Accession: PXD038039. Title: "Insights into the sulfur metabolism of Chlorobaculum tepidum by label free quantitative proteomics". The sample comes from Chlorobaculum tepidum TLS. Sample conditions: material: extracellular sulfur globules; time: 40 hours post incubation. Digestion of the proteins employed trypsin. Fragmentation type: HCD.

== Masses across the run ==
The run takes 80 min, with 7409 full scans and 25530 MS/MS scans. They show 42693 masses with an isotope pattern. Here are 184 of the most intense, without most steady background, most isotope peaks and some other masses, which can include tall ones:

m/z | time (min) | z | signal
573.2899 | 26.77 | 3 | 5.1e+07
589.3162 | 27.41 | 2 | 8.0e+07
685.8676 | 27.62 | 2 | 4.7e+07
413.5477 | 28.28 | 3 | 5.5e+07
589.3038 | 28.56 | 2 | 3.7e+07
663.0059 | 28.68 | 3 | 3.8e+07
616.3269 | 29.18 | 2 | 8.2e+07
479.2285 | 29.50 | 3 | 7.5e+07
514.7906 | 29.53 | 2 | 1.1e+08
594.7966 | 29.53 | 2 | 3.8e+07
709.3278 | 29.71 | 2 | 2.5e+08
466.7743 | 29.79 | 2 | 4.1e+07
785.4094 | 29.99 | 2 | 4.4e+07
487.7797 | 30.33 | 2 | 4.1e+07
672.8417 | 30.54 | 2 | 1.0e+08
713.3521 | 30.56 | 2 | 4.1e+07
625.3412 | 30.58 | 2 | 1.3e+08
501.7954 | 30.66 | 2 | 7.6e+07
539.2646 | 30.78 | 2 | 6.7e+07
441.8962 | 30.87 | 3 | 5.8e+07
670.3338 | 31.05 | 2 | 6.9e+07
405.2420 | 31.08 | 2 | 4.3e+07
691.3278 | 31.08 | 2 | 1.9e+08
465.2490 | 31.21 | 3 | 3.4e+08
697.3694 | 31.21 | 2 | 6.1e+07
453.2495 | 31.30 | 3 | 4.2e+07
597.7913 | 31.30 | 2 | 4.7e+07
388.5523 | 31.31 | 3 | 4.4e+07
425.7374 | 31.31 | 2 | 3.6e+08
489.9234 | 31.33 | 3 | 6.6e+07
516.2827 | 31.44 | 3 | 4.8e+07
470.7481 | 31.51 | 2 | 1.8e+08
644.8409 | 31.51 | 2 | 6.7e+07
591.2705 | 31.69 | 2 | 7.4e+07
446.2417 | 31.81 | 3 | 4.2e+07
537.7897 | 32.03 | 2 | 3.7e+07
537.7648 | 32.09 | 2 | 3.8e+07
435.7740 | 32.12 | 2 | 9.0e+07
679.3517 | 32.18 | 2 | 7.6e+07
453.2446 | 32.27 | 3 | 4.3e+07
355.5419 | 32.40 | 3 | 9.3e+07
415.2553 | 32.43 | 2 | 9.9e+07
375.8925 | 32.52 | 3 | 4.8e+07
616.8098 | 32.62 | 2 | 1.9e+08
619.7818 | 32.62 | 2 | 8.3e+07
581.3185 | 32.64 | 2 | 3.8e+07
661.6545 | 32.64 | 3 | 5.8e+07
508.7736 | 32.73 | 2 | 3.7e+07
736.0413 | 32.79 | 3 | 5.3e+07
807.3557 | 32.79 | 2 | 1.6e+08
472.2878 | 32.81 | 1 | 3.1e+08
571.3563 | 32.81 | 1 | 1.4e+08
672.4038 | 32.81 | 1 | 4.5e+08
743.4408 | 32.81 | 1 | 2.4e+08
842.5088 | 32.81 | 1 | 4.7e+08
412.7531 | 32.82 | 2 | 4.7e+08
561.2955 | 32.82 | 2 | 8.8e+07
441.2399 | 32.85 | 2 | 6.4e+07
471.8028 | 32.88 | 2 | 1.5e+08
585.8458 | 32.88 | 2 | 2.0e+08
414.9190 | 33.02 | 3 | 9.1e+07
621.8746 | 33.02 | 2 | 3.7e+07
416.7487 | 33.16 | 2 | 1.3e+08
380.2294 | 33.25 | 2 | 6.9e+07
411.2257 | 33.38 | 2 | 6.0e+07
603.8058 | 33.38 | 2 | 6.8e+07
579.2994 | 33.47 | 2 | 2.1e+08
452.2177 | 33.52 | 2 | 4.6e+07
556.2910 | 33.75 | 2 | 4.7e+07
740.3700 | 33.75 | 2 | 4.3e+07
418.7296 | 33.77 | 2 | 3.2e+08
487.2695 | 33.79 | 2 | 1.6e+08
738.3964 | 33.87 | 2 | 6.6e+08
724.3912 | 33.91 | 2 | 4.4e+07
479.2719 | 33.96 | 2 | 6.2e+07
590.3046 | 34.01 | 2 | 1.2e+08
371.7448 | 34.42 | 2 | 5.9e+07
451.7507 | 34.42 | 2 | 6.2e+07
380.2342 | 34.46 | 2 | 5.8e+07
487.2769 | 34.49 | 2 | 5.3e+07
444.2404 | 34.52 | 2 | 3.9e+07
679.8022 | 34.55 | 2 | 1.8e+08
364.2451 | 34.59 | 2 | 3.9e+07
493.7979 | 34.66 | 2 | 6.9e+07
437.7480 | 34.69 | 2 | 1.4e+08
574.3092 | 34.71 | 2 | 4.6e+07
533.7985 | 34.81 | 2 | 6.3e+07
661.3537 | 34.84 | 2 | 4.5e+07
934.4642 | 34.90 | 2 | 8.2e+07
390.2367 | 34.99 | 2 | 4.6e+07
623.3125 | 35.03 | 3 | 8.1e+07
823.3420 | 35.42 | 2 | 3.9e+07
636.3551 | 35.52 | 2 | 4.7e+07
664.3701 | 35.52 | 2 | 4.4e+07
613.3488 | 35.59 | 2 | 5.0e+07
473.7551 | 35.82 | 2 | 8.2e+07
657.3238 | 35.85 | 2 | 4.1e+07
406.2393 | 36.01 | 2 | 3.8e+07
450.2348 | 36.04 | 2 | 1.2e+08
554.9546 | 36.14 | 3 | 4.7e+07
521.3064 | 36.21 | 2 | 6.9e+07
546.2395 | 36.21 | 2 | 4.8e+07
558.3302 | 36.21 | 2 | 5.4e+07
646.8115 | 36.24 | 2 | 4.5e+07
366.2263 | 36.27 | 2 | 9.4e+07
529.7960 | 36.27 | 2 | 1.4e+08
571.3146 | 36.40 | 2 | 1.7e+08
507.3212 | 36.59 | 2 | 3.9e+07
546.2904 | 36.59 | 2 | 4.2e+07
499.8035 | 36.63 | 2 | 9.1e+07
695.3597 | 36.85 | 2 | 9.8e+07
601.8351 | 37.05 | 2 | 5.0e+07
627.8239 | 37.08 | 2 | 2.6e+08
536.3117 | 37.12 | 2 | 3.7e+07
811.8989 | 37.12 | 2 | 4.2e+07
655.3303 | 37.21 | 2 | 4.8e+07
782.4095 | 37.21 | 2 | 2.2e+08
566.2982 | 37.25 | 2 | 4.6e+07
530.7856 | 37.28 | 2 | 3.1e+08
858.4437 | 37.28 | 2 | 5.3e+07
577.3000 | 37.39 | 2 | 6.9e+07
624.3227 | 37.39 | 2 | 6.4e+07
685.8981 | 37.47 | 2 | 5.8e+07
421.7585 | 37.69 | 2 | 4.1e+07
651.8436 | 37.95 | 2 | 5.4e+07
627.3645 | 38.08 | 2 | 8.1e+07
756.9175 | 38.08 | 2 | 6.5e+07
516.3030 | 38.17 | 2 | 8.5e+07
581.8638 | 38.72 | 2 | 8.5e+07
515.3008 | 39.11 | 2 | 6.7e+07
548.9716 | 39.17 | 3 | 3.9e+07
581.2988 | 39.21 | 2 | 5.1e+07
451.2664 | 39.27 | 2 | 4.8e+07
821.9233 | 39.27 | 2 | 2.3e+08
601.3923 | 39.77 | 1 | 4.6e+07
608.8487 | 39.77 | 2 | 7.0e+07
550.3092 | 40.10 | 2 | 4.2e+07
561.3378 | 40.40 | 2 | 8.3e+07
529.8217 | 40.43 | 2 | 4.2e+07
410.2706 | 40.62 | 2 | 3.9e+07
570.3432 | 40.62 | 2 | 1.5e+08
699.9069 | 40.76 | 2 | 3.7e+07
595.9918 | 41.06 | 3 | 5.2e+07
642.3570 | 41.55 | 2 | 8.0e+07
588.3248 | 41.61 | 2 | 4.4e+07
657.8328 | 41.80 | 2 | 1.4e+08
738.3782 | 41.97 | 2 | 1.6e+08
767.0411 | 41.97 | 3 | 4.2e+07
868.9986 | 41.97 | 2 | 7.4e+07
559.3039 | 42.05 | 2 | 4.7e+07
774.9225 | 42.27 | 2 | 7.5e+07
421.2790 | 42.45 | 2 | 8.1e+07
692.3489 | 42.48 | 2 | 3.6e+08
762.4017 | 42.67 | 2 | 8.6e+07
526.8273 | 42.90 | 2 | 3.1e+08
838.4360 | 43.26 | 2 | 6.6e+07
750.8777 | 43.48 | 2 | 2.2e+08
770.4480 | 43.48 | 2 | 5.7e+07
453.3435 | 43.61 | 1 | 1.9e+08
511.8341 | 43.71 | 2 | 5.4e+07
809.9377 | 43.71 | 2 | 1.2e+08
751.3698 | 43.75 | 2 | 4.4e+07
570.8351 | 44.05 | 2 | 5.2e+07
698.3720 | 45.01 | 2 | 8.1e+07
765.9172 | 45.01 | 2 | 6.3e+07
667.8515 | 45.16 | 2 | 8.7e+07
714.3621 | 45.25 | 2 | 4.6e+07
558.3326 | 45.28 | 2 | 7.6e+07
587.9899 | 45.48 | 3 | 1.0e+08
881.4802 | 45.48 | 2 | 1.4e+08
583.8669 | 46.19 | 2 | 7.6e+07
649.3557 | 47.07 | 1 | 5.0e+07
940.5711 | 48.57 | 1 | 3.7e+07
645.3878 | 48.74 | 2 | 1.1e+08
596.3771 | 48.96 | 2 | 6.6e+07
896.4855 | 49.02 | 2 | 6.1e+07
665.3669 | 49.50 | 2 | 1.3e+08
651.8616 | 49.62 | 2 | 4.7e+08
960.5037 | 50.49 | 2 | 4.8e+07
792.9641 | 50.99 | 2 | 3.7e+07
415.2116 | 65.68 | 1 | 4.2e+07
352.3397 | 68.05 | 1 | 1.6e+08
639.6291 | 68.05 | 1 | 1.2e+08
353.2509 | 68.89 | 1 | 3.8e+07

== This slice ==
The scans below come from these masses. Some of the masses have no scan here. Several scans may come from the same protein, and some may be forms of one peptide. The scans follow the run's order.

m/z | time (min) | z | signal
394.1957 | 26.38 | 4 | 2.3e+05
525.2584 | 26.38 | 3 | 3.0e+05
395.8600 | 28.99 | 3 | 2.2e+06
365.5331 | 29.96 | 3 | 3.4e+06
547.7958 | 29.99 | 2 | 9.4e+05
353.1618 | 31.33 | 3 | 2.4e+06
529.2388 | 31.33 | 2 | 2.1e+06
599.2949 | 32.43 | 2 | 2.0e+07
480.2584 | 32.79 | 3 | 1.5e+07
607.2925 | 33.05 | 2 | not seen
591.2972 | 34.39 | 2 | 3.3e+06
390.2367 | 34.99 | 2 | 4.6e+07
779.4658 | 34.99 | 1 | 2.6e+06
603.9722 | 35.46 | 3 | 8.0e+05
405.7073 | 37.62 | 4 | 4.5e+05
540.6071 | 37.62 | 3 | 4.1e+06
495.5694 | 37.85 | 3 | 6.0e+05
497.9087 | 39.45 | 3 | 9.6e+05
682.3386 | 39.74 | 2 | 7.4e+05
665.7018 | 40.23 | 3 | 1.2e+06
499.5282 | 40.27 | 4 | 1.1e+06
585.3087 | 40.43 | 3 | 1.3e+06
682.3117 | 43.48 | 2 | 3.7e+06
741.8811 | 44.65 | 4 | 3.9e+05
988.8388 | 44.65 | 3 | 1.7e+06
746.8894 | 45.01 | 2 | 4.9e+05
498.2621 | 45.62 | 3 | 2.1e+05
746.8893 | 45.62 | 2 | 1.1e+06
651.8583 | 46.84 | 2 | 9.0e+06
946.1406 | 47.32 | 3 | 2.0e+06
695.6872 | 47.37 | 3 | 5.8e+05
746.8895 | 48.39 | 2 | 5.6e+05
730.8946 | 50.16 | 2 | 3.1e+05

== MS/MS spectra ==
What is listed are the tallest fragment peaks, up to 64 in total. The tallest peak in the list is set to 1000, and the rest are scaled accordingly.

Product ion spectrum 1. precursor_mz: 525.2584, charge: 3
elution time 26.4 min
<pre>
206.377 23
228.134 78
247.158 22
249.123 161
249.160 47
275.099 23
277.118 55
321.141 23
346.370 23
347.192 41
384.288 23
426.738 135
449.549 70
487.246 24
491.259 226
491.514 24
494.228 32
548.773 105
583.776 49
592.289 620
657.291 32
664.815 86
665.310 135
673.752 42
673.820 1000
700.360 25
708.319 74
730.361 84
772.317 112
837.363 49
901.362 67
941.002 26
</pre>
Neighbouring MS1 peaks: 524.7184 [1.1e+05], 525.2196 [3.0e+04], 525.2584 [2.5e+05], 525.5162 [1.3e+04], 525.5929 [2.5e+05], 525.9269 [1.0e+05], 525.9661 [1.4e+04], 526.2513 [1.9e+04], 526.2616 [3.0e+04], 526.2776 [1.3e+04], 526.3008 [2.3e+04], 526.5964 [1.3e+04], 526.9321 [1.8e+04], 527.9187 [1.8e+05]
Candidate: GGLYSDEKRETYR [99%]
Explained peaks: b3 228.134 | y6++ 426.738 | y10+++ 449.549 | y11+++ 487.246 | y7++ 491.259 | y8++ 548.773 | y9-NH3++ 583.776 | y9++ 592.289 | y10-H2O++ 664.815 | y10-NH3++ 665.310 | y10++ 673.820 | y11++ 730.361
Further peaks fit a co-eluting peptide: FEDYM[Oxidation]AEK (2+, m/z 524.72): b2 277.118 | y3 347.192 | y4 494.228 | y5 657.291 | y6 772.317 | y7 901.362

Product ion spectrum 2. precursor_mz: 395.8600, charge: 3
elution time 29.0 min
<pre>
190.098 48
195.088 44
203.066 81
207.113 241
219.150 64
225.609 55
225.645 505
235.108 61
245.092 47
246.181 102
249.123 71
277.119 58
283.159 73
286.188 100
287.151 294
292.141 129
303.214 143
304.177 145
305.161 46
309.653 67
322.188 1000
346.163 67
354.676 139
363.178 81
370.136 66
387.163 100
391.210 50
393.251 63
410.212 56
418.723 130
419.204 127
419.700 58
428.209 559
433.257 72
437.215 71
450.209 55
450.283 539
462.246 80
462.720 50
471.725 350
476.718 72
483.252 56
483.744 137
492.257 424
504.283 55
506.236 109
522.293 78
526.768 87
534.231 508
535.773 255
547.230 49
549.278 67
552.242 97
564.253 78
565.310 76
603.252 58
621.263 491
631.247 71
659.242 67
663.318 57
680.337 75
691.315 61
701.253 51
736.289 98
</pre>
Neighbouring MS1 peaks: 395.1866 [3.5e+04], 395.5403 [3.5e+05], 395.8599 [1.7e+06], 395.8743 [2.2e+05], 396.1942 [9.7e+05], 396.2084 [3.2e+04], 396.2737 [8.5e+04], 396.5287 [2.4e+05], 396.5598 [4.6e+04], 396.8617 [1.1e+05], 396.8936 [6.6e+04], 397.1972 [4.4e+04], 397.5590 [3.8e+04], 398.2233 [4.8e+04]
Candidate: DSFRDDFRK [99%]
Explained peaks: b2 203.066 | y3++ 225.645 | y4++ 283.159 | y2-NH3 286.188 | y2 303.214 | int RDD 387.163 | int SFR 391.210 | y6-NH3++ 410.212 | y6++ 418.723 | int FRD 419.204 | y3-NH3 433.257 | y3 450.283 | y7-H2O++ 483.252 | y7-NH3++ 483.744 | y7++ 492.257 | b4 506.236 | y8-H2O++ 526.768 | int FRDD 534.231 | y8++ 535.773 | y4 565.310 | b5-H2O 603.252 | b5 621.263 | y5 680.337 | b6 736.289

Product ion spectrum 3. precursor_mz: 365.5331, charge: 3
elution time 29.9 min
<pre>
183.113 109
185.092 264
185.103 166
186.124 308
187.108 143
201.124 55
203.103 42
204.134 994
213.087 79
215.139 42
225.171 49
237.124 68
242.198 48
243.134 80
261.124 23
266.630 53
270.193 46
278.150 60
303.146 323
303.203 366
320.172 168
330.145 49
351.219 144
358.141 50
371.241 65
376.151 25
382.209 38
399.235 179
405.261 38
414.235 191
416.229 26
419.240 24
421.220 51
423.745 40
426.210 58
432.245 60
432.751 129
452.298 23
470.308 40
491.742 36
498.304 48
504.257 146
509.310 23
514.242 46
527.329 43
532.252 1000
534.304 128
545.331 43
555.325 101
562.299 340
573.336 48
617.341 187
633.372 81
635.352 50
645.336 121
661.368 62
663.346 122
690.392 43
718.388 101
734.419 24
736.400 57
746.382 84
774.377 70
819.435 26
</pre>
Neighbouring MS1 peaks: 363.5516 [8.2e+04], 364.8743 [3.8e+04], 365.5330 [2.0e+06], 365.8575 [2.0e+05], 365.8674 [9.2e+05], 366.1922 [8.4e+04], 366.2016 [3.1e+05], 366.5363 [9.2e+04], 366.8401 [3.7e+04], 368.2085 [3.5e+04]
Candidate: ETYRLEVGK [99%]
Explained peaks: y2-H2O 186.124 | y2-NH3 187.108 | a2 203.103 | y2 204.134 | b2-H2O 213.087 | int LE-CO 215.139 | int RL-CO 242.198 | int LE 243.134 | b4-H2O++ 266.630 | int RL 270.193 | y3 303.203 | int YR 320.172 | y6++ 351.219 | b3-H2O 376.151 | int RLE 399.235 | y4-H2O 414.235 | int TYR 421.220 | y7-H2O++ 423.745 | y4 432.245 | y7++ 432.751 | int RLEV 498.304 | b4-H2O 532.252 | int TYRL 534.304 | y5 545.331 | int YRLE 562.299 | a5 635.352 | b5-H2O 645.336 | b5 663.346 | b6-H2O 774.377

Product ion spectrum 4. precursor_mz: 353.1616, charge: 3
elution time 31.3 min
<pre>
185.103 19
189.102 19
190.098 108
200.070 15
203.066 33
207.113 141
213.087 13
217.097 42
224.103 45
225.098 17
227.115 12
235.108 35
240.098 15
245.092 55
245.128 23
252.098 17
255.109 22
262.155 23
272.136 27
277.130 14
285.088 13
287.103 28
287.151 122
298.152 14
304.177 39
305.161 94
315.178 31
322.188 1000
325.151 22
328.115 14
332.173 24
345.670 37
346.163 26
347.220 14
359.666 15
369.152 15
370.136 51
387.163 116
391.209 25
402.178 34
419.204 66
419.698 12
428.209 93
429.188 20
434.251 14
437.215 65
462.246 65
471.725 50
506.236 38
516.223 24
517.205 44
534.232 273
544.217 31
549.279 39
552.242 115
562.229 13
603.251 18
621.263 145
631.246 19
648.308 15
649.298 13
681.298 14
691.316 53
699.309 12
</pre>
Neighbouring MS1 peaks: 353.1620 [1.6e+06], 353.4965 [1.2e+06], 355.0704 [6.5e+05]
Relative to scan 2, the neutral mass is about 128.10 Da lighter. The peaks in common include scan 2's b2, b4 and b5. Moved by the same mass, divided by the ion's charge: scan 2's y3 to 322.188 (y2 here), y4 to 437.215 (y3 here), y5 to 552.242 (y4 here), y7++ to 428.209 (y6++ here), y8++ to 471.725 (y7++ here).
Candidate: DSFRDDFR [99%]
Explained peaks: b2 203.066 | int SF-CO 207.113 | int SF-H2O 217.097 | int SF 235.108 | int RD 272.136 | y2-H2O 304.177 | y2-NH3 305.161 | y2 322.188 | y5-H2O++ 345.670 | y5-NH3++ 346.163 | int RDD 387.163 | int SFR 391.209 | y3-H2O 419.204 | y6-NH3++ 419.698 | y6++ 428.209 | y3 437.215 | y7++ 471.725 | b4 506.236 | y4-H2O 534.232 | y4 552.242 | b5-H2O 603.251 | b5 621.263 | y5-NH3 691.316

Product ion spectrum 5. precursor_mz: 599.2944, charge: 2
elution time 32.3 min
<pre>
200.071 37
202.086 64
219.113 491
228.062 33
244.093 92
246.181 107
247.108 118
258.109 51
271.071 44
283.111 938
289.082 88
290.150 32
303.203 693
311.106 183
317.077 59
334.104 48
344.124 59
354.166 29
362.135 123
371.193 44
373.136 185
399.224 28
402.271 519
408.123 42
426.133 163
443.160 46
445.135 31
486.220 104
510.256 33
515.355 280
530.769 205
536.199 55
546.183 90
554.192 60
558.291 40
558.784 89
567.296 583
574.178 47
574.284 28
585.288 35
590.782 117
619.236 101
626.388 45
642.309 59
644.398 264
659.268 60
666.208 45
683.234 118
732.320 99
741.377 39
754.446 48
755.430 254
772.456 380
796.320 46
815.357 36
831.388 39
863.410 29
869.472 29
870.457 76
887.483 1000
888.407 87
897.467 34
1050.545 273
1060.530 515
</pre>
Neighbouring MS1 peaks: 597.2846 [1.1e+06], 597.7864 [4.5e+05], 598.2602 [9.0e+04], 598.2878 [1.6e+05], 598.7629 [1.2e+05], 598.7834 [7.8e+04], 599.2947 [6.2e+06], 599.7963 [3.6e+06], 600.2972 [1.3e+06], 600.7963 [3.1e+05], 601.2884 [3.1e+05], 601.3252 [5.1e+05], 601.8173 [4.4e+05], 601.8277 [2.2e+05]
Candidate: M[Oxidation]YDQEIVGVK [99%]
Explained peaks: int DQ 244.093 | y2 246.181 | b2-CH4SO 247.108 | int QE 258.109 | a2 283.111 | y3 303.203 | b2 311.106 | b3-CH4SO 362.135 | int QEI 371.193 | int DQE 373.136 | int EIVG 399.224 | y4 402.271 | b3-H2O 408.123 | b3 426.133 | int DQEI 486.220 | y5 515.355 | int YDQE 536.199 | b4 554.192 | precursor-CH4SO++ 567.296 | precursor-NH3++ 590.782 | b5-CH4SO 619.236 | y6-H2O 626.388 | y6 644.398 | b5-NH3 666.208 | b5 683.234 | b6-CH4SO 732.320 | y7-H2O 754.446 | y7-NH3 755.430 | y7 772.456 | b6 796.320 | b7-CH4SO 831.388 | y8-H2O 869.472 | y8-NH3 870.457 | y8 887.483 | b8-CH4SO 888.407 | y9 1050.545

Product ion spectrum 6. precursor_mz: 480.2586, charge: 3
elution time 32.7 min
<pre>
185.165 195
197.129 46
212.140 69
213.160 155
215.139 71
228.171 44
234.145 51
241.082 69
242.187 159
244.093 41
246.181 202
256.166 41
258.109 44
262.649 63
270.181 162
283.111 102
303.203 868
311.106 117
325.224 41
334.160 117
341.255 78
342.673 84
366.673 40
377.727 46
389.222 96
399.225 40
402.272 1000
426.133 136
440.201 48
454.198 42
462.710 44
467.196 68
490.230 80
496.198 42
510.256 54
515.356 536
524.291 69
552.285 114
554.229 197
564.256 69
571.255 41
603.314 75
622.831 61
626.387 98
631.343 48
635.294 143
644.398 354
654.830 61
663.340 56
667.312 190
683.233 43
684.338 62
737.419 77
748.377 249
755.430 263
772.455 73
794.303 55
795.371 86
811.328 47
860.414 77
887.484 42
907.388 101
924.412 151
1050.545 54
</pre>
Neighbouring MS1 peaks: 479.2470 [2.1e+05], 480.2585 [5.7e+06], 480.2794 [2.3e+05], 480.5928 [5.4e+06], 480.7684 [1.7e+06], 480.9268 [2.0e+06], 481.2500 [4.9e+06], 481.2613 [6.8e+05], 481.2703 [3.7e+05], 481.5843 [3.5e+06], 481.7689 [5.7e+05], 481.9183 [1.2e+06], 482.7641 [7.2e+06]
Against scan 5, this peptide measures about 241.18 Da heavier. Recurring here: scan 5's y2, y3, y4, y5, y6, y7, y8 and y9. Moved by the same mass: that scan's b2 to 552.285 (b4 here), b3 to 667.312 (b5 here), b4 to 795.371 (b6 here), b5 to 924.412 (b7 here).
Candidate: LKM[Oxidation]YDQEIVGVK [99%]
Explained peaks: int IV-CO 185.165 | int IV 213.160 | y2-H2O 228.171 | b2 242.187 | int DQ 244.093 | y2 246.181 | int VGV 256.166 | int QE 258.109 | int IVG 270.181 | int M[Oxidation]Y-CO 283.111 | y3 303.203 | int M[Oxidation]Y 311.106 | b3-CH4SO 325.224 | b5++ 334.160 | y7-H2O++ 377.727 | b3 389.222 | int EIVG 399.225 | y4 402.272 | int M[Oxidation]YD 426.133 | b7-NH3++ 454.198 | b7++ 462.710 | y5 515.356 | a4 524.291 | b4 552.285 | int KM[Oxidation]YD 554.229 | b5-CH4SO 603.314 | y6-H2O 626.387 | y11-CH4SO++ 631.343 | y6 644.398 | y11-NH3++ 654.830 | y11++ 663.340 | b5 667.312 | y7-NH3 755.430 | y7 772.455 | b6 795.371 | b7-CH4SO 860.414 | y8 887.484 | b7-NH3 907.388 | b7 924.412 | y9 1050.545

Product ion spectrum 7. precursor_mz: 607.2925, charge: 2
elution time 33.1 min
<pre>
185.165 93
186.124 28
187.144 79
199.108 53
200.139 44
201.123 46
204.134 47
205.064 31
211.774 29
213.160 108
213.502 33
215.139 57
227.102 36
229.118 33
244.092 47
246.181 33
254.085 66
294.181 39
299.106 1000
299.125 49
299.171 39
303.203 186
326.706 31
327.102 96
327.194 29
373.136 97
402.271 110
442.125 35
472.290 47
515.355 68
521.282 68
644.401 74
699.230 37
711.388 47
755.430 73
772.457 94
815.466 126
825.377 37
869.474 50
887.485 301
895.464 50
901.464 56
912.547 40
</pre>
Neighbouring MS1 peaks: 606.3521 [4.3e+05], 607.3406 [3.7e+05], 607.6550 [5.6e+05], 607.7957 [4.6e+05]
Relative to scan 5, the neutral mass is about 16.00 Da heavier. Recurring here: scan 5's y2, y3, y4, y5, y6, y7 and y8. Moved by the same mass: that scan's b2 to 327.102, b3 to 442.125, b5 to 699.230.
Candidate: M[Dioxidation]YDQEIVGVK [85%]
Explained peaks: int IV-CO 185.165 | int IV 213.160 | int DQ 244.092 | y2 246.181 | a2 299.106 | y3 303.203 | b2 327.102 | int DQE 373.136 | y4 402.271 | b3 442.125 | y5 515.355 | y6 644.401 | b5 699.230 | y7-NH3 755.430 | y7 772.457 | y8-H2O 869.474 | y8 887.485

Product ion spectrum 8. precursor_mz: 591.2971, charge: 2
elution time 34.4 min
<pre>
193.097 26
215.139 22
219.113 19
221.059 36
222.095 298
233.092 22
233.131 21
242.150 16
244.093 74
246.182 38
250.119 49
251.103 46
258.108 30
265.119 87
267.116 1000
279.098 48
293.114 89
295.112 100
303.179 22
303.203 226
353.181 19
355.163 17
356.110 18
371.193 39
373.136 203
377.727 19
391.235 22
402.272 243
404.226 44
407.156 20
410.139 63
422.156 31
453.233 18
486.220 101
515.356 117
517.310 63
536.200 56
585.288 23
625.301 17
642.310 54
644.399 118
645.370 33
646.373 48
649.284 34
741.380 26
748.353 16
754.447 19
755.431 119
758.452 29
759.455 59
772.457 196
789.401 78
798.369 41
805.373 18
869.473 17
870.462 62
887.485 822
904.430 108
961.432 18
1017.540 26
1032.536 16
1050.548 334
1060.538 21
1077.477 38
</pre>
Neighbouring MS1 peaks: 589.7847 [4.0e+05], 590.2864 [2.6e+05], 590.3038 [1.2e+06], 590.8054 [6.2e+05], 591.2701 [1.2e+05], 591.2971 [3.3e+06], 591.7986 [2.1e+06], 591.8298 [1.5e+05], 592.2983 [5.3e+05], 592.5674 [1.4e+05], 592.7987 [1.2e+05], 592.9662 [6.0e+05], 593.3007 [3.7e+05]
Compared with scan 5, the neutral mass is about 15.99 Da lighter. Shared peaks include that scan's y2, y3, y4, y5, y6, y7, y8 and y9. Moved by the same mass: that scan's b2 to 295.112, b3 to 410.139.
Candidate: MYDQEIVGVK [99%]
Explained peaks: int DQ 244.093 | y2 246.182 | int YD-CO 251.103 | int QE 258.108 | a2 267.116 | int YD 279.098 | b2 295.112 | y3 303.203 | int QEI-H2O 353.181 | int QEI 371.193 | int DQE 373.136 | y7-H2O++ 377.727 | y4 402.272 | int YDQ 407.156 | b3 410.139 | int DQEI 486.220 | y5 515.356 | int YDQE 536.200 | y6 644.399 | y7-H2O 754.447 | y7-NH3 755.431 | y7 772.457 | y8-H2O 869.473 | y8-NH3 870.462 | y8 887.485 | y9-H2O 1032.536 | y9 1050.548
Further peaks fit a co-eluting peptide: YEELQITAGR (2+, m/z 590.30): b2 293.114 | y3 303.179 | y4 404.226 | b3 422.156 | y5 517.310 | y6 645.370 | y7 758.452

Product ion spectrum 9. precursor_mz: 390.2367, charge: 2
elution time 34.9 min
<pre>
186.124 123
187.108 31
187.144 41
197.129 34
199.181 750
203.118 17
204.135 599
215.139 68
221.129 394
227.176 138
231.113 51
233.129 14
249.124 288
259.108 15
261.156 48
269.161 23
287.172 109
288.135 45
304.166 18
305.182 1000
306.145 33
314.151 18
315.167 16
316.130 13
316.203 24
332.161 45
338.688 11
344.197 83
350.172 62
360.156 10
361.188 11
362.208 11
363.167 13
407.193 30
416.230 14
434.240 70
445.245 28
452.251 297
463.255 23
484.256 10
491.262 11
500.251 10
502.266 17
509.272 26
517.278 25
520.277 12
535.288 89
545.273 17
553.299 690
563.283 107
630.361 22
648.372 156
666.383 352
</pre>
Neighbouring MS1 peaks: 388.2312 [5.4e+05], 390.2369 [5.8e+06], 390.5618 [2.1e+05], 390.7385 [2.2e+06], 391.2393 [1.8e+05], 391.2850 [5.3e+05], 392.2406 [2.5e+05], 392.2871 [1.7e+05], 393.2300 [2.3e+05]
Candidate: ILTFTGK [99%]
Explained peaks: y2-H2O 186.124 | y2-NH3 187.108 | int LT-CO 187.144 | int LT-H2O 197.129 | a2 199.181 | y2 204.135 | int LT 215.139 | int TF-CO 221.129 | b2 227.176 | int TF-H2O 231.113 | int TF 249.124 | y3-H2O 287.172 | int FTG-H2O 288.135 | y3 305.182 | int FTG 306.145 | int TFT-H2O 332.161 | int LTF-H2O 344.197 | int TFT 350.172 | int LTF 362.208 | int TFTG 407.193 | y4-H2O 434.240 | y4 452.251 | int LTFT 463.255 | y5-H2O 535.288 | y5 553.299 | y6-H2O 648.372 | y6 666.383

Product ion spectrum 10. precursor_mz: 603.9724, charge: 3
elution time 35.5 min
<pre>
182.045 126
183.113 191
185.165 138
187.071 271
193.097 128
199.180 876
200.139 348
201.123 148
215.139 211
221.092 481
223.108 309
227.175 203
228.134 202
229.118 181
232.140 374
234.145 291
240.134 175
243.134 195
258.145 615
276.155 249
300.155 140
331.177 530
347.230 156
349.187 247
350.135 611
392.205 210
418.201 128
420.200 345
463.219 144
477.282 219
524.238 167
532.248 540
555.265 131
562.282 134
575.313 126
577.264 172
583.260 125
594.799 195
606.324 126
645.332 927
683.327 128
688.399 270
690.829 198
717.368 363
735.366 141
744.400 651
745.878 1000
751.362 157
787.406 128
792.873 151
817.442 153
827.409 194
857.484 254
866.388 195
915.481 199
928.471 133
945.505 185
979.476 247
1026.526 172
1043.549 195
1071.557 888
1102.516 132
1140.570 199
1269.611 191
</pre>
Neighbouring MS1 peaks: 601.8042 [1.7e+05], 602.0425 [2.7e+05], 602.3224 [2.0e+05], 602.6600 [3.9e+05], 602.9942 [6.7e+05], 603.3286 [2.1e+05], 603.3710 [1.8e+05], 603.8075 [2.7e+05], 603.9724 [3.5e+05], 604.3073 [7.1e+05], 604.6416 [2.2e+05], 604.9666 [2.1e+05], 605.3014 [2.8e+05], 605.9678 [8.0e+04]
Candidate: LLDAQENSGYLEKW[Oxidation]K [40%]
Explained peaks: a2 199.180 | b2 227.175 | y2-H2O 331.177 | y2 349.187 | y3 477.282 | y4 606.324 | y11-NH3++ 690.829 | y8 1026.526 | y9 1140.570 | y10 1269.611

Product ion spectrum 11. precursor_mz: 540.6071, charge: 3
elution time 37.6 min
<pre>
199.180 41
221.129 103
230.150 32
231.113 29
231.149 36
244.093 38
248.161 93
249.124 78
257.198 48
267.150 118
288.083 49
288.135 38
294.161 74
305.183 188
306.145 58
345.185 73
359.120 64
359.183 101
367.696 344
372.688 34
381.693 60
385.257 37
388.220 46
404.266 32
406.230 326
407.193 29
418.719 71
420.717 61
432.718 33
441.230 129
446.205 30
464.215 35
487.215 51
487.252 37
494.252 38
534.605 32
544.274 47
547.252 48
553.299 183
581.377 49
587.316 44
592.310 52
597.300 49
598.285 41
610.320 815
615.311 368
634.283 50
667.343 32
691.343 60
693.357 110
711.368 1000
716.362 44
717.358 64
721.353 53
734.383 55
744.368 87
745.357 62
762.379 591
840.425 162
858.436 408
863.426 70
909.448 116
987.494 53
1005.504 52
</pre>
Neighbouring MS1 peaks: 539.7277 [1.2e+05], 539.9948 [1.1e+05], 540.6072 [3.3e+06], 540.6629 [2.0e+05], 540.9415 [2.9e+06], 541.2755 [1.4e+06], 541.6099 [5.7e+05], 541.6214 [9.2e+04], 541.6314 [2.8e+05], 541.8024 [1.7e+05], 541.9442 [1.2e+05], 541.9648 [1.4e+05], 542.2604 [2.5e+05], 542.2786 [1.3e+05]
Candidate: KKDDGAFFTGFTGTK [99%]
Explained peaks: int FT-CO 221.129 | y2-H2O 230.150 | int FT-H2O 231.113 | int DGA 244.093 | y2 248.161 | int FT 249.124 | b2 257.198 | int DDG 288.083 | int FTG-H2O 288.135 | y3 305.183 | int FTG 306.145 | int DDGA 359.120 | b7-H2O++ 372.688 | b7++ 381.693 | y4-H2O 388.220 | y4 406.230 | int TGFT 407.193 | y8-H2O++ 420.717 | b4 487.252 | y9-H2O++ 494.252 | precursor-H2O+++ 534.605 | b5 544.274 | y5 553.299 | a6 587.316 | y6-H2O 592.310 | b6-H2O 597.300 | b6-NH3 598.285 | y6 610.320 | b6 615.311 | y7-H2O 693.357 | y7 711.368 | a7 734.383 | b7-H2O 744.368 | b7-NH3 745.357 | b7 762.379 | y8-H2O 840.425 | y8 858.436 | b8 909.448 | y9-H2O 987.494 | y9 1005.504

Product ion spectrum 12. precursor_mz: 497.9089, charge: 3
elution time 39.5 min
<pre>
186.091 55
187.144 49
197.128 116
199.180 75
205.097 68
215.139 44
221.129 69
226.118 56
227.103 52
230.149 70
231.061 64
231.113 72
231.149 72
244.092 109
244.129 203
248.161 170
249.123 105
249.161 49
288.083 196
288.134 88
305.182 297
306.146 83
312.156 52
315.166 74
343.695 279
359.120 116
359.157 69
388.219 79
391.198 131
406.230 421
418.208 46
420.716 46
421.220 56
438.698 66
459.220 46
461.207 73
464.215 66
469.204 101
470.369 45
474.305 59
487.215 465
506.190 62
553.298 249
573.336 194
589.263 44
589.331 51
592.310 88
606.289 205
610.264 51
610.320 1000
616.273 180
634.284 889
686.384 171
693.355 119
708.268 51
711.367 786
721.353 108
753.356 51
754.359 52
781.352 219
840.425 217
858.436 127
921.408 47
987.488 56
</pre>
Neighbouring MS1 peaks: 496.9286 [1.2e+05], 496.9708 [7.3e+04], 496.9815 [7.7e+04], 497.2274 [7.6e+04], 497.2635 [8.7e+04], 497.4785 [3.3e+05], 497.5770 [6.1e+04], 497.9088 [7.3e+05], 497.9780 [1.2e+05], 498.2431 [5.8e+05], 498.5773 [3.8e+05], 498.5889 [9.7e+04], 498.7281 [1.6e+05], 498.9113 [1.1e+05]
Relative to scan 11, the neutral mass is about 128.09 Da lighter. Recurring here: that scan's y2, y3, y4, y5, y6, y7 and y8. Shifted by that mass: that scan's b4 to 359.157 (b3 here), b6 to 487.215 (b5 here), b7 to 634.284 (b6 here), b8 to 781.352 (b7 here).
Candidate: KDDGAFFTGFTGTK [99%]
Explained peaks: int GF 205.097 | int FT-CO 221.129 | b2-H2O 226.118 | b2-NH3 227.103 | y2-H2O 230.149 | int DD 231.061 | int FT-H2O 231.113 | int DGA 244.092 | b2 244.129 | y2 248.161 | int FT 249.123 | int DDG 288.083 | int FTG-H2O 288.134 | y3 305.182 | int FTG 306.146 | int DDGA 359.120 | b3 359.157 | y4-H2O 388.219 | y4 406.230 | y8-H2O++ 420.716 | a5 459.220 | b9-H2O++ 461.207 | b5-H2O 469.204 | b5 487.215 | y5 553.298 | y6-H2O 592.310 | a6 606.289 | y6 610.320 | b6-H2O 616.273 | b6 634.284 | y7-H2O 693.355 | y7 711.367 | a7 753.356 | b7 781.352 | y8-H2O 840.425 | y8 858.436 | b9-H2O 921.408 | y9-H2O 987.488

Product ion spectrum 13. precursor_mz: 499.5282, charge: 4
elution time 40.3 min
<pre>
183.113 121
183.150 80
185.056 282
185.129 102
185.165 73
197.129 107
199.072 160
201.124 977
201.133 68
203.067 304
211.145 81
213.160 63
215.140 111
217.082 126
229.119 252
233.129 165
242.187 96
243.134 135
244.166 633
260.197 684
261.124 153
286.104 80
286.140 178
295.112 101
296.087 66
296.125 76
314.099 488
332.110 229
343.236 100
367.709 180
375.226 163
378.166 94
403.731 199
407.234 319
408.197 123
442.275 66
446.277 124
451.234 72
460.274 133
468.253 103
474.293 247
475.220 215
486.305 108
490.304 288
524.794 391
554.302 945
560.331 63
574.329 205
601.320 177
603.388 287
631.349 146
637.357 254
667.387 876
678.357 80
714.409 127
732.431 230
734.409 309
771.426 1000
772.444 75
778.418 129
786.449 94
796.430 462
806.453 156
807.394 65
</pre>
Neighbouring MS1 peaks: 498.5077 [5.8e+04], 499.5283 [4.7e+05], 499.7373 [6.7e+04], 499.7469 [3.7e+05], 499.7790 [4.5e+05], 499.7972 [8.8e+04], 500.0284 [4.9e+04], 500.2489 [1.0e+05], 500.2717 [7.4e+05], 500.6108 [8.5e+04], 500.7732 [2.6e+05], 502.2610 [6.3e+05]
Candidate: IKENLHAIEVNPYVDLK [99%]
Explained peaks: b2 242.187 | y2 260.197 | a3 343.236 | y6++ 367.709 | y3 375.226 | int YVD 378.166 | b7++ 403.731 | int HAIE 451.234 | b8++ 460.274 | y4 474.293 | int PYVD 475.220 | b9++ 524.794 | b10++ 574.329 | b11++ 631.349 | y5 637.357 | y6 734.409 | b7 806.453
Further peaks fit a co-eluting peptide: DLGLELDPK (2+, m/z 500.27): b2 229.119 | y2 244.166 | b3 286.140 | y5 601.320 | y6 714.409 | y7 771.426

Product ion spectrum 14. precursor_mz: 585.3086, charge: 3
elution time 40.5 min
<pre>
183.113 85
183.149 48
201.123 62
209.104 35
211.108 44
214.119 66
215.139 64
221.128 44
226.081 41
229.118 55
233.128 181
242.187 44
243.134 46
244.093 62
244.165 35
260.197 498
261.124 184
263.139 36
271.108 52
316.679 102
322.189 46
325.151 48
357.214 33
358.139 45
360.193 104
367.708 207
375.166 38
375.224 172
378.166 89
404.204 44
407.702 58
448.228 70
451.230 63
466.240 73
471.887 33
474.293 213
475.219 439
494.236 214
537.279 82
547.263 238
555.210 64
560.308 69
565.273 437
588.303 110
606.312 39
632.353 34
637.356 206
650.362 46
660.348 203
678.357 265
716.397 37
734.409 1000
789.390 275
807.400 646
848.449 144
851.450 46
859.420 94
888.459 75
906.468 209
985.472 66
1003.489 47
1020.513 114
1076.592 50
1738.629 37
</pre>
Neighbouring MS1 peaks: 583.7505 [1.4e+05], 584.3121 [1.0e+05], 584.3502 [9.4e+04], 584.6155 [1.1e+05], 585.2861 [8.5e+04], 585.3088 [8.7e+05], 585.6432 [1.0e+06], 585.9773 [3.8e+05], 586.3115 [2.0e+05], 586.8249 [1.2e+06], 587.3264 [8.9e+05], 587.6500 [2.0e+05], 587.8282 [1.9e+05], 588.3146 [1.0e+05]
Relative to scan 13, the neutral mass is about 241.18 Da lighter. Recurring here: scan 13's y2, y3, y4, y5, y6 and y6++. Shifted by that mass, divided by the ion's charge: scan 13's b7 to 565.273 (b5 here), b9++ to 404.204 (b7++ here).
Candidate: ENLHAIEVNPYVDLK [99%]
Explained peaks: int EV-CO 201.123 | int HA 209.104 | int EV-H2O 211.108 | int VN 214.119 | int IE-CO 215.139 | b2-H2O 226.081 | int EV 229.118 | int PY-CO 233.128 | y2-H2O 242.187 | int IE 243.134 | b2 244.093 | y2 260.197 | int PY 261.124 | int YV 263.139 | int LHA 322.189 | y3-H2O 357.214 | int PYV 360.193 | y6++ 367.708 | int NPY 375.166 | y3 375.224 | int YVD 378.166 | b7++ 404.204 | int HAIE 451.230 | a4 466.240 | y4 474.293 | int PYVD 475.219 | b4 494.236 | a5 537.279 | b5-H2O 547.263 | b5 565.273 | int PYVDL 588.303 | y5 637.356 | a6 650.362 | b6-H2O 660.348 | b6 678.357 | y6-H2O 716.397 | y6 734.409 | b7-H2O 789.390 | b7 807.400 | y7 848.449 | b8-H2O 888.459 | b8 906.468 | b9-NH3 1003.489 | b9 1020.513

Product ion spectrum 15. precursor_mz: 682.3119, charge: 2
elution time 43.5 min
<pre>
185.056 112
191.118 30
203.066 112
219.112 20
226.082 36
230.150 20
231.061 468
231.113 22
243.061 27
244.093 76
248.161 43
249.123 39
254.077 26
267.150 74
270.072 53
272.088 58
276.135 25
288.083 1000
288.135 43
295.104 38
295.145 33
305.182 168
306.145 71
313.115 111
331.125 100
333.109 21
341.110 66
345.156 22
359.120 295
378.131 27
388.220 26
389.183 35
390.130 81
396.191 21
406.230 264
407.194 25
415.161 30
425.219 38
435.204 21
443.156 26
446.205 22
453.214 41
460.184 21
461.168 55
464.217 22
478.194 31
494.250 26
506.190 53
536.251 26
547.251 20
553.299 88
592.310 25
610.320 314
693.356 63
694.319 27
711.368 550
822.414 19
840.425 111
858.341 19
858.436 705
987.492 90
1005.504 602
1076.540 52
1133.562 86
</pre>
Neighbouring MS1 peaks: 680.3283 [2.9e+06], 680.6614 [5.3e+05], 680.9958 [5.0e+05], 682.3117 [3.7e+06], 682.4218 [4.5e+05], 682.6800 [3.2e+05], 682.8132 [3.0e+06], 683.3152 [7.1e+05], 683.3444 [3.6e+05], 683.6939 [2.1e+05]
Against scan 12, the neutral mass is about 128.10 Da lighter. The peaks in common include scan 12's y2, y3, y4, y5, y6, y7 and y8. Moved by the same mass: that scan's b3 to 231.061 (b2 here), b5 to 359.120 (b4 here), b6 to 506.190 (b5 here).
Candidate: DDGAFFTGFTGTK [99%]
Explained peaks: int AF-CO 191.118 | a2 203.066 | int AF 219.112 | y2-H2O 230.150 | b2 231.061 | int FT-H2O 231.113 | int DGA 244.093 | y2 248.161 | int FT 249.123 | int FF-CO 267.150 | b3-H2O 270.072 | int GAF 276.135 | b3 288.083 | int FTG-H2O 288.135 | int FF 295.145 | y3 305.182 | int FTG 306.145 | a4 331.125 | b4-H2O 341.110 | b4 359.120 | y4-H2O 388.220 | int FFT 396.191 | y4 406.230 | int TGFT 407.194 | int FFTG 453.214 | a5 478.194 | y9-H2O++ 494.250 | b5 506.190 | y5 553.299 | y6-H2O 592.310 | y6 610.320 | y7-H2O 693.356 | y7 711.368 | y8-H2O 840.425 | y8 858.436 | y9-H2O 987.492 | y9 1005.504 | y10 1076.540 | y11 1133.562

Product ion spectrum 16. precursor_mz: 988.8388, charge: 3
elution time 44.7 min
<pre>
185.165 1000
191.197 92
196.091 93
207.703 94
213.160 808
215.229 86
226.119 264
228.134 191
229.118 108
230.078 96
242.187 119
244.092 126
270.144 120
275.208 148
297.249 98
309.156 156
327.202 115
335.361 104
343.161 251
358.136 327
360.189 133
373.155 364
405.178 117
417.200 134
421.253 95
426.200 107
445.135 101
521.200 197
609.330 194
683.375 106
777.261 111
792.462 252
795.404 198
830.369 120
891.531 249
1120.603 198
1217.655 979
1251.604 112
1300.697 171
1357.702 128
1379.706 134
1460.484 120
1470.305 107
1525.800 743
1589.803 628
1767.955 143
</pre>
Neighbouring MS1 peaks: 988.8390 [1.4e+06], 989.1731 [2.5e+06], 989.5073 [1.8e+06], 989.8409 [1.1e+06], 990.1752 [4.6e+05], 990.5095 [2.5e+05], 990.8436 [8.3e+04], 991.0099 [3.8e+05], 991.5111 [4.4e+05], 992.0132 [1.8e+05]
Candidate: IVINDQYSTVELPAGM[Oxidation]PNDVFQELKK [90%]
Explained peaks: a2 185.165 | b2 213.160 | int PAG 226.119 | int IN 228.134 | int VE 229.118 | int ND 230.078 | int LK 242.187 | int DQ 244.092 | y2 275.208 | int VIN 327.202 | int IND 343.161 | int NDQ 358.136 | int PAGM[Oxidation] 373.155 | int FQE 405.178 | int STVE 417.200 | int PNDV 426.200 | int NDQY 521.200 | y10++ 609.330 | b6 683.375 | y6 792.462 | y14++ 795.404 | y7 891.531 | y9 1120.603 | y10 1217.655 | y11-CH4SO 1300.697 | b12-H2O 1357.702 | b14-H2O 1525.800 | y14 1589.803

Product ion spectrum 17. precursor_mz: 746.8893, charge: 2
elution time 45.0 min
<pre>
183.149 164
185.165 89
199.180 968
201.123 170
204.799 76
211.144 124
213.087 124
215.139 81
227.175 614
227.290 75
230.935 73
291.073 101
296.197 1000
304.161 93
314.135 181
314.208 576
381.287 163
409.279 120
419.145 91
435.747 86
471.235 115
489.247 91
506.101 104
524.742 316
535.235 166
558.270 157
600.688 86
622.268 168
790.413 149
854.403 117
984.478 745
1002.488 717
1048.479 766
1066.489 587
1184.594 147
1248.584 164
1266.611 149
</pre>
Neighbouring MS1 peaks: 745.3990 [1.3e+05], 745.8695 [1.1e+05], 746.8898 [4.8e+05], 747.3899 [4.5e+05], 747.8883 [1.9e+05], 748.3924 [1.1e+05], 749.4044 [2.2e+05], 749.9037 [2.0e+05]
Candidate: LLSLPDTLSWGM[Dioxidation]K [25%] / LLSLPDTLSW[Dioxidation]GMK [10%]
Localization is not certain.
Explained peaks (top candidate): int LP-CO 183.149 | a2 199.180 | int LS 201.123 | int LP 211.144 | int PD 213.087 | int TL 215.139 | b2 227.175 | b3-H2O 296.197 | int PDT 314.135 | b3 314.208 | b4-H2O 409.279 | y9-H2O++ 524.742 | y4-H2O 535.235 | y5-H2O 622.268 | y7 854.403 | y9-H2O 1048.479 | y9 1066.489 | y11-H2O 1248.584 | y11 1266.611

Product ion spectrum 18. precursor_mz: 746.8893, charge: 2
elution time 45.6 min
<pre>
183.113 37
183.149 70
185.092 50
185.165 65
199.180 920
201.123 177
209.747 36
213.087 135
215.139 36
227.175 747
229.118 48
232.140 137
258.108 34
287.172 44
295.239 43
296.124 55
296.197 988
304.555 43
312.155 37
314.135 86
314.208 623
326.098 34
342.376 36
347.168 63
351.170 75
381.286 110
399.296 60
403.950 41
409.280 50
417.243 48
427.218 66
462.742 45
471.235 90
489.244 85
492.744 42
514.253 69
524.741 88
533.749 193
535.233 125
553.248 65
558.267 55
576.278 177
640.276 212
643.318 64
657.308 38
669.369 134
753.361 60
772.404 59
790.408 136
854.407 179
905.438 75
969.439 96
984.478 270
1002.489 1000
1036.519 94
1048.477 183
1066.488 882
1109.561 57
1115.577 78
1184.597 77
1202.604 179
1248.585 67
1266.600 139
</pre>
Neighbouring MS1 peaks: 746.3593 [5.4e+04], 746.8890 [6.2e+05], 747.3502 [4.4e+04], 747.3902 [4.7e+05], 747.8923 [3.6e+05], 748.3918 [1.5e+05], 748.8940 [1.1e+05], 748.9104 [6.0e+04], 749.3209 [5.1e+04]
Candidate: LLSLPDTLSW[Oxidation]GM[Oxidation]K [90%]
Explained peaks: int LS-H2O 183.113 | int PD-CO 185.092 | a2 199.180 | int LS 201.123 | int PD 213.087 | int TL 215.139 | b2 227.175 | y3-CH4SO 287.172 | int PDT-H2O 296.124 | b3-H2O 296.197 | int PDT 314.135 | b3 314.208 | y3 351.170 | b4-H2O 409.280 | int LPDT 427.218 | y4-CH4SO 489.244 | int PDTLS 514.253 | y9-H2O++ 524.741 | y9++ 533.749 | y4-H2O 535.233 | y4 553.248 | y5-CH4SO 576.278 | y5 640.276 | y6 753.361 | y7-CH4SO 790.408 | y7 854.407 | y8-CH4SO 905.438 | y8 969.439 | y9-CH4SO 1002.489 | y9-H2O 1048.477 | y9 1066.488 | y10-CH4SO 1115.577 | y11-CH4SO 1202.604 | y11-H2O 1248.585 | y11 1266.600

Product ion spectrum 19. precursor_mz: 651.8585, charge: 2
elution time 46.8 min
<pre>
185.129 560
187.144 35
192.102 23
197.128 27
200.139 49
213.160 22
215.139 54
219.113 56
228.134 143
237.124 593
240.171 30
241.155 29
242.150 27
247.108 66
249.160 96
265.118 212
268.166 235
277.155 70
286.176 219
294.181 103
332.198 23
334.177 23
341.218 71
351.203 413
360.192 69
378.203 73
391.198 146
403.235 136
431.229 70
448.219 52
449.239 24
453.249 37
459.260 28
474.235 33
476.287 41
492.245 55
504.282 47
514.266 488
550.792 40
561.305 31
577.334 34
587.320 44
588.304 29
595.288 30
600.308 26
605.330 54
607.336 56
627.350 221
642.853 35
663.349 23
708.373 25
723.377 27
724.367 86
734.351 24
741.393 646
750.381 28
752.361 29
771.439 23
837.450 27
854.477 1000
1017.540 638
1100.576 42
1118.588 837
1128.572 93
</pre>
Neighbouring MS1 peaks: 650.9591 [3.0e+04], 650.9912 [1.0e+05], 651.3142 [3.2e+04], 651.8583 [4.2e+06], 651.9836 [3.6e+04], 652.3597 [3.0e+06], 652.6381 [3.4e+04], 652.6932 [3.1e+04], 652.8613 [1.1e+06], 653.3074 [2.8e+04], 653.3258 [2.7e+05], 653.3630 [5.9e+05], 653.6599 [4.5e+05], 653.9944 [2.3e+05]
Candidate: ALTYLNLYGFK [99%]
Explained peaks: b2 185.129 | int LT-CO 187.144 | int LT-H2O 197.128 | int LN-CO 200.139 | int LT 215.139 | int LN 228.134 | int TY-CO 237.124 | int TY-H2O 247.108 | int TY 265.118 | b3-H2O 268.166 | y2-NH3 277.155 | b3 286.176 | y2 294.181 | y3-NH3 334.177 | int LNL 341.218 | y3 351.203 | int LTY-H2O 360.192 | int LTY 378.203 | int YLN 391.198 | b4-H2O 431.229 | int NLYG 448.219 | b4 449.239 | int TYLN 492.245 | int YLNL 504.282 | y4 514.266 | y9-H2O++ 550.792 | y10-H2O++ 607.336 | y5 627.350 | precursor-H2O++ 642.853 | y6-NH3 724.367 | y6 741.393 | b7-H2O 771.439 | y7-NH3 837.450 | y7 854.477 | y8 1017.540 | y9-H2O 1100.576 | y9 1118.588

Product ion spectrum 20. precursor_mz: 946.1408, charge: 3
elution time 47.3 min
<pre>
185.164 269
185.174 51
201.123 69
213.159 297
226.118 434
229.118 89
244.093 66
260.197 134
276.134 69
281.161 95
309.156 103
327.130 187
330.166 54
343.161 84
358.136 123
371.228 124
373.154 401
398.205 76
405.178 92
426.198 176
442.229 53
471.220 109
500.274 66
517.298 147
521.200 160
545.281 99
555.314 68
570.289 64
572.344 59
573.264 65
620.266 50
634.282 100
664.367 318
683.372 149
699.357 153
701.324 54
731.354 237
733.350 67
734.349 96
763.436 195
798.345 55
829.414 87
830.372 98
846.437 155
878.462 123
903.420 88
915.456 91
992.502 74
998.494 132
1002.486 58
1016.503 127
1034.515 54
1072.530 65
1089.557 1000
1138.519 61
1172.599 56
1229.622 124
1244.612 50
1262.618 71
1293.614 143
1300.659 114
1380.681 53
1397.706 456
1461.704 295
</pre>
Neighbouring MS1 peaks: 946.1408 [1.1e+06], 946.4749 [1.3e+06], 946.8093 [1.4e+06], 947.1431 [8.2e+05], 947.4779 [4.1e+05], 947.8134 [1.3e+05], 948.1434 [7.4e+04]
Against scan 16, this peptide measures about 128.09 Da lighter. Shared peaks include scan 16's b2 and b6. Shifted by that mass, divided by the ion's charge: scan 16's y6 to 664.367 (y5 here), y7 to 763.436 (y6 here), y9 to 992.502 (y8 here), y10 to 1089.557 (y9 here), y10++ to 545.281 (y9++ here).
Candidate: IVINDQYSTVELPAGM[Oxidation]PNDVFQELK [99%]
Explained peaks: a2 185.164 | int TV 201.123 | b2 213.159 | int PAG 226.118 | int VE 229.118 | int DQ 244.093 | y2 260.197 | int FQ 276.134 | int PND 327.130 | int TVE 330.166 | int IND 343.161 | int NDQ 358.136 | y3-H2O 371.228 | int PAGM[Oxidation] 373.154 | int FQE 405.178 | int PNDV 426.198 | int VIND 442.229 | int INDQ 471.220 | y4-NH3 500.274 | y4 517.298 | int NDQY 521.200 | y9++ 545.281 | b5 555.314 | int PNDVF 573.264 | y5 664.367 | b6 683.372 | y13-CH4SO++ 699.357 | int PNDVFQ 701.324 | y13++ 731.354 | y6 763.436 | b7-NH3 829.414 | b7 846.437 | y7 878.462 | b8-H2O 915.456 | y8 992.502 | b9-H2O 1016.503 | b9 1034.515 | y9-NH3 1072.530 | y9 1089.557 | y10-CH4SO 1172.599 | y11-CH4SO 1229.622 | b11-H2O 1244.612 | b11 1262.618 | y11 1293.614 | y12-CH4SO 1300.659 | y13-CH4SO 1397.706 | y13 1461.704

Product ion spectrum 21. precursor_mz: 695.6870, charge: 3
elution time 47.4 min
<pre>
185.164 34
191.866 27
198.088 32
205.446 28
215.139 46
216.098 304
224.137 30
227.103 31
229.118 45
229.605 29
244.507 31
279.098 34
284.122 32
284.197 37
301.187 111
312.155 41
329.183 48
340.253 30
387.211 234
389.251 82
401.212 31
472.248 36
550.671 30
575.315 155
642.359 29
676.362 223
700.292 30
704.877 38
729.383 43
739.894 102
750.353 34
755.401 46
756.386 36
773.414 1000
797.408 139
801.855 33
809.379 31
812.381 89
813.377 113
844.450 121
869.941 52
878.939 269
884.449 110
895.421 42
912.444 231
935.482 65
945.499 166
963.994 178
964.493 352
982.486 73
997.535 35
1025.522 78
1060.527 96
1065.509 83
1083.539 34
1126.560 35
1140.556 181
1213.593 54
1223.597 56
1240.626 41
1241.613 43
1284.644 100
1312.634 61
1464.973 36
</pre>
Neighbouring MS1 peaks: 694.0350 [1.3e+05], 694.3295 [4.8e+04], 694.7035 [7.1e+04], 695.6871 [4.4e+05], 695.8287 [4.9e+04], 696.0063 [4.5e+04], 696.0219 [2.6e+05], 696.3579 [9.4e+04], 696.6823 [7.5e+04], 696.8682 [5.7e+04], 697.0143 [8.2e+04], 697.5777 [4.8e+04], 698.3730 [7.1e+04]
Candidate: SAGLYDALVLDTAPTGETLR with a sodium ion in place of a proton (+21.982 Da); the site is not settled [90%]
Explained peaks: b3-H2O 198.088 | int TL 215.139 | b3 216.098 | int LD 229.118 | int ALV 284.197 | a4 301.187 | b4 329.183 | y7++ 387.211 | y3 389.251 | y5 575.315 | y6 676.362 | b7 700.292 | y7-H2O 755.401 | y7-NH3 756.386 | y7 773.414 | y15++ 797.408 | b8 813.377 | y8 844.450 | y16-H2O++ 869.941 | y16++ 878.939 | a9 884.449 | b9 912.444 | y17++ 935.482 | y9 945.499 | y18++ 963.994 | y18++ M+1 964.493 | a10 997.535 | b10 1025.522 | y10 1060.527 | b11 1140.556 | b12-H2O 1223.597 | b12 1241.613 | a13 1284.644 | b13 1312.634

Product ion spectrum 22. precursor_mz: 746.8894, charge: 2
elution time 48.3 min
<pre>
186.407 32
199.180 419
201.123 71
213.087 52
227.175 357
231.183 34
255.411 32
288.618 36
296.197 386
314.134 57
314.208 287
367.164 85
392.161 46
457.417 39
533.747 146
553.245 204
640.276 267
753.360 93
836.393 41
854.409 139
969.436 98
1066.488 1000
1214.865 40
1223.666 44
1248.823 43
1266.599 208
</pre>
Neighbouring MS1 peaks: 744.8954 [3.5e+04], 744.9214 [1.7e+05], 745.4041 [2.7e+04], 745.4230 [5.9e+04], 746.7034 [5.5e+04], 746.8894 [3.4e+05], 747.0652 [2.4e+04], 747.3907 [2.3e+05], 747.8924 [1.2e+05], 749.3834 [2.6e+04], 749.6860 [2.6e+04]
Same precursor as scan 18, but 3 min later. A modification may sit on another residue here, which would move the fragments between the two sites. The peaks in common include scan 18's y4, y5, y6, y7, y8, y9, y9++ and y11.
Candidate: LLSLPDTLSWGM[Dioxidation]K [85%]
Explained peaks: a2 199.180 | int LS 201.123 | int PD 213.087 | b2 227.175 | b3-H2O 296.197 | int PDT 314.134 | b3 314.208 | y3 367.164 | y9++ 533.747 | y4 553.245 | y5 640.276 | y6 753.360 | y7-H2O 836.393 | y7 854.409 | y8 969.436 | y9 1066.488 | y11 1266.599

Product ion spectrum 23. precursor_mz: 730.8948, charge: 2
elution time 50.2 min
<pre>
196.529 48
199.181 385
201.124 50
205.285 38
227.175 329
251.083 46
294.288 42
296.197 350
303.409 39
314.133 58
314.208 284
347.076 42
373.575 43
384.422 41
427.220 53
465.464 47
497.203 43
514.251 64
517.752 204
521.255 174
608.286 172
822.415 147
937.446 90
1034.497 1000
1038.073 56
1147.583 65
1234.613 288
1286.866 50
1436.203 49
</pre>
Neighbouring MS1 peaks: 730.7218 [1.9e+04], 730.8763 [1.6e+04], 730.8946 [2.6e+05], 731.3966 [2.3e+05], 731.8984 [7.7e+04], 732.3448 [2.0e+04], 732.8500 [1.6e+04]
Compared with scan 18, the neutral mass is about 31.99 Da lighter. Recurring here: that scan's b2 and b3. Moved by the same mass: that scan's y4 to 521.255, y5 to 608.286, y7 to 822.415, y8 to 937.446, y9 to 1034.497.
Candidate: LLSLPDTLSWGMK [99%]
Explained peaks: a2 199.181 | int LS 201.124 | b2 227.175 | b3-H2O 296.197 | int PDT 314.133 | b3 314.208 | int LPDT 427.220 | int PDTLS 514.251 | y9++ 517.752 | y4 521.255 | y5 608.286 | y7 822.415 | y8 937.446 | y9 1034.497 | y10 1147.583 | y11 1234.613

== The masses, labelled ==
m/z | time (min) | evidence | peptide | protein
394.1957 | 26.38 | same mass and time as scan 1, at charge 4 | GGLYSDEKRETYR | deaD-1
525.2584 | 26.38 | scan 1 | GGLYSDEKRETYR | deaD-1
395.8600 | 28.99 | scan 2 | DSFRDDFRK | deaD-1
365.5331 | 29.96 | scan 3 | ETYRLEVGK | deaD-1
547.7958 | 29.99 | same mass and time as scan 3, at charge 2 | ETYRLEVGK | deaD-1
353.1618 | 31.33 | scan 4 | DSFRDDFR | deaD-1
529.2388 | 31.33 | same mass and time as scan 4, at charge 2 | DSFRDDFR | deaD-1
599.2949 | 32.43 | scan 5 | M[Oxidation]YDQEIVGVK | CT1945
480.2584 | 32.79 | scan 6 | LKM[Oxidation]YDQEIVGVK | CT1945
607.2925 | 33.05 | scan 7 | M[Dioxidation]YDQEIVGVK | CT1945
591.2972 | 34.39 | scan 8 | MYDQEIVGVK | CT1945
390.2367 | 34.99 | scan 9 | ILTFTGK | CT1945
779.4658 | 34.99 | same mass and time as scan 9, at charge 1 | ILTFTGK | CT1945
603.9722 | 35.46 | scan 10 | LLDAQENSGYLEKW[Oxidation]K (only a guess) | CT1945, if the peptide is right
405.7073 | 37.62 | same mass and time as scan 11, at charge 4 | KKDDGAFFTGFTGTK | deaD-1
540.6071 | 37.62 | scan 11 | KKDDGAFFTGFTGTK | deaD-1
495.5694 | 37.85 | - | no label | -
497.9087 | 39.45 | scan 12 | KDDGAFFTGFTGTK | deaD-1
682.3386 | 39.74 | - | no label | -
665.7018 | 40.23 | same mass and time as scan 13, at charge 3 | IKENLHAIEVNPYVDLK | CT1945
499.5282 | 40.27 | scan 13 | IKENLHAIEVNPYVDLK | CT1945
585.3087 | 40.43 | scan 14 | ENLHAIEVNPYVDLK | CT1945
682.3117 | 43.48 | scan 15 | DDGAFFTGFTGTK | deaD-1
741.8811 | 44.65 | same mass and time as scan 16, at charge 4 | IVINDQYSTVELPAGM[Oxidation]PNDVFQELKK | deaD-1
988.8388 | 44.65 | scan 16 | IVINDQYSTVELPAGM[Oxidation]PNDVFQELKK | deaD-1
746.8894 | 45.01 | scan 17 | LLSLPDTLSWGM[Dioxidation]K (only a guess) | CT1945, if the peptide is right
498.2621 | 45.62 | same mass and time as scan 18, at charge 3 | LLSLPDTLSW[Oxidation]GM[Oxidation]K | CT1945
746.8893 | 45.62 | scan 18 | LLSLPDTLSW[Oxidation]GM[Oxidation]K | CT1945
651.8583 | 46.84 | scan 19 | ALTYLNLYGFK | CT1945
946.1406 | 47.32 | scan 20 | IVINDQYSTVELPAGM[Oxidation]PNDVFQELK | deaD-1
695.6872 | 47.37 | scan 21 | SAGLYDALVLDTAPTGETLR with a sodium ion in place of a proton (+21.982 Da) (unlocalised) | CT1945
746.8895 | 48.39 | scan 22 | LLSLPDTLSWGM[Dioxidation]K | CT1945
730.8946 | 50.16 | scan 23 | LLSLPDTLSWGMK | CT1945

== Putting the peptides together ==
- Scans 1, 2, 3, 4, 11, 12, 15, 16 and 20: 9 peptides of ATP-dependent RNA helicase DeaD (deaD-1, Q8KET5). These scans cover residues 484-492, 502-519, 546-571 and 637-651 of its 657 residues.
- Scans 5, 6, 7, 8, 9, 13, 14, 18, 19, 21, 22 and 23: 8 peptides of Putative arsenical pump-driving ATPase (CT1945, Q46366). These scans cover residues 3-9, 58-74, 121-153, 229-239 and 284-295 of its 405 residues. Scans 10 and 17 may belong here too.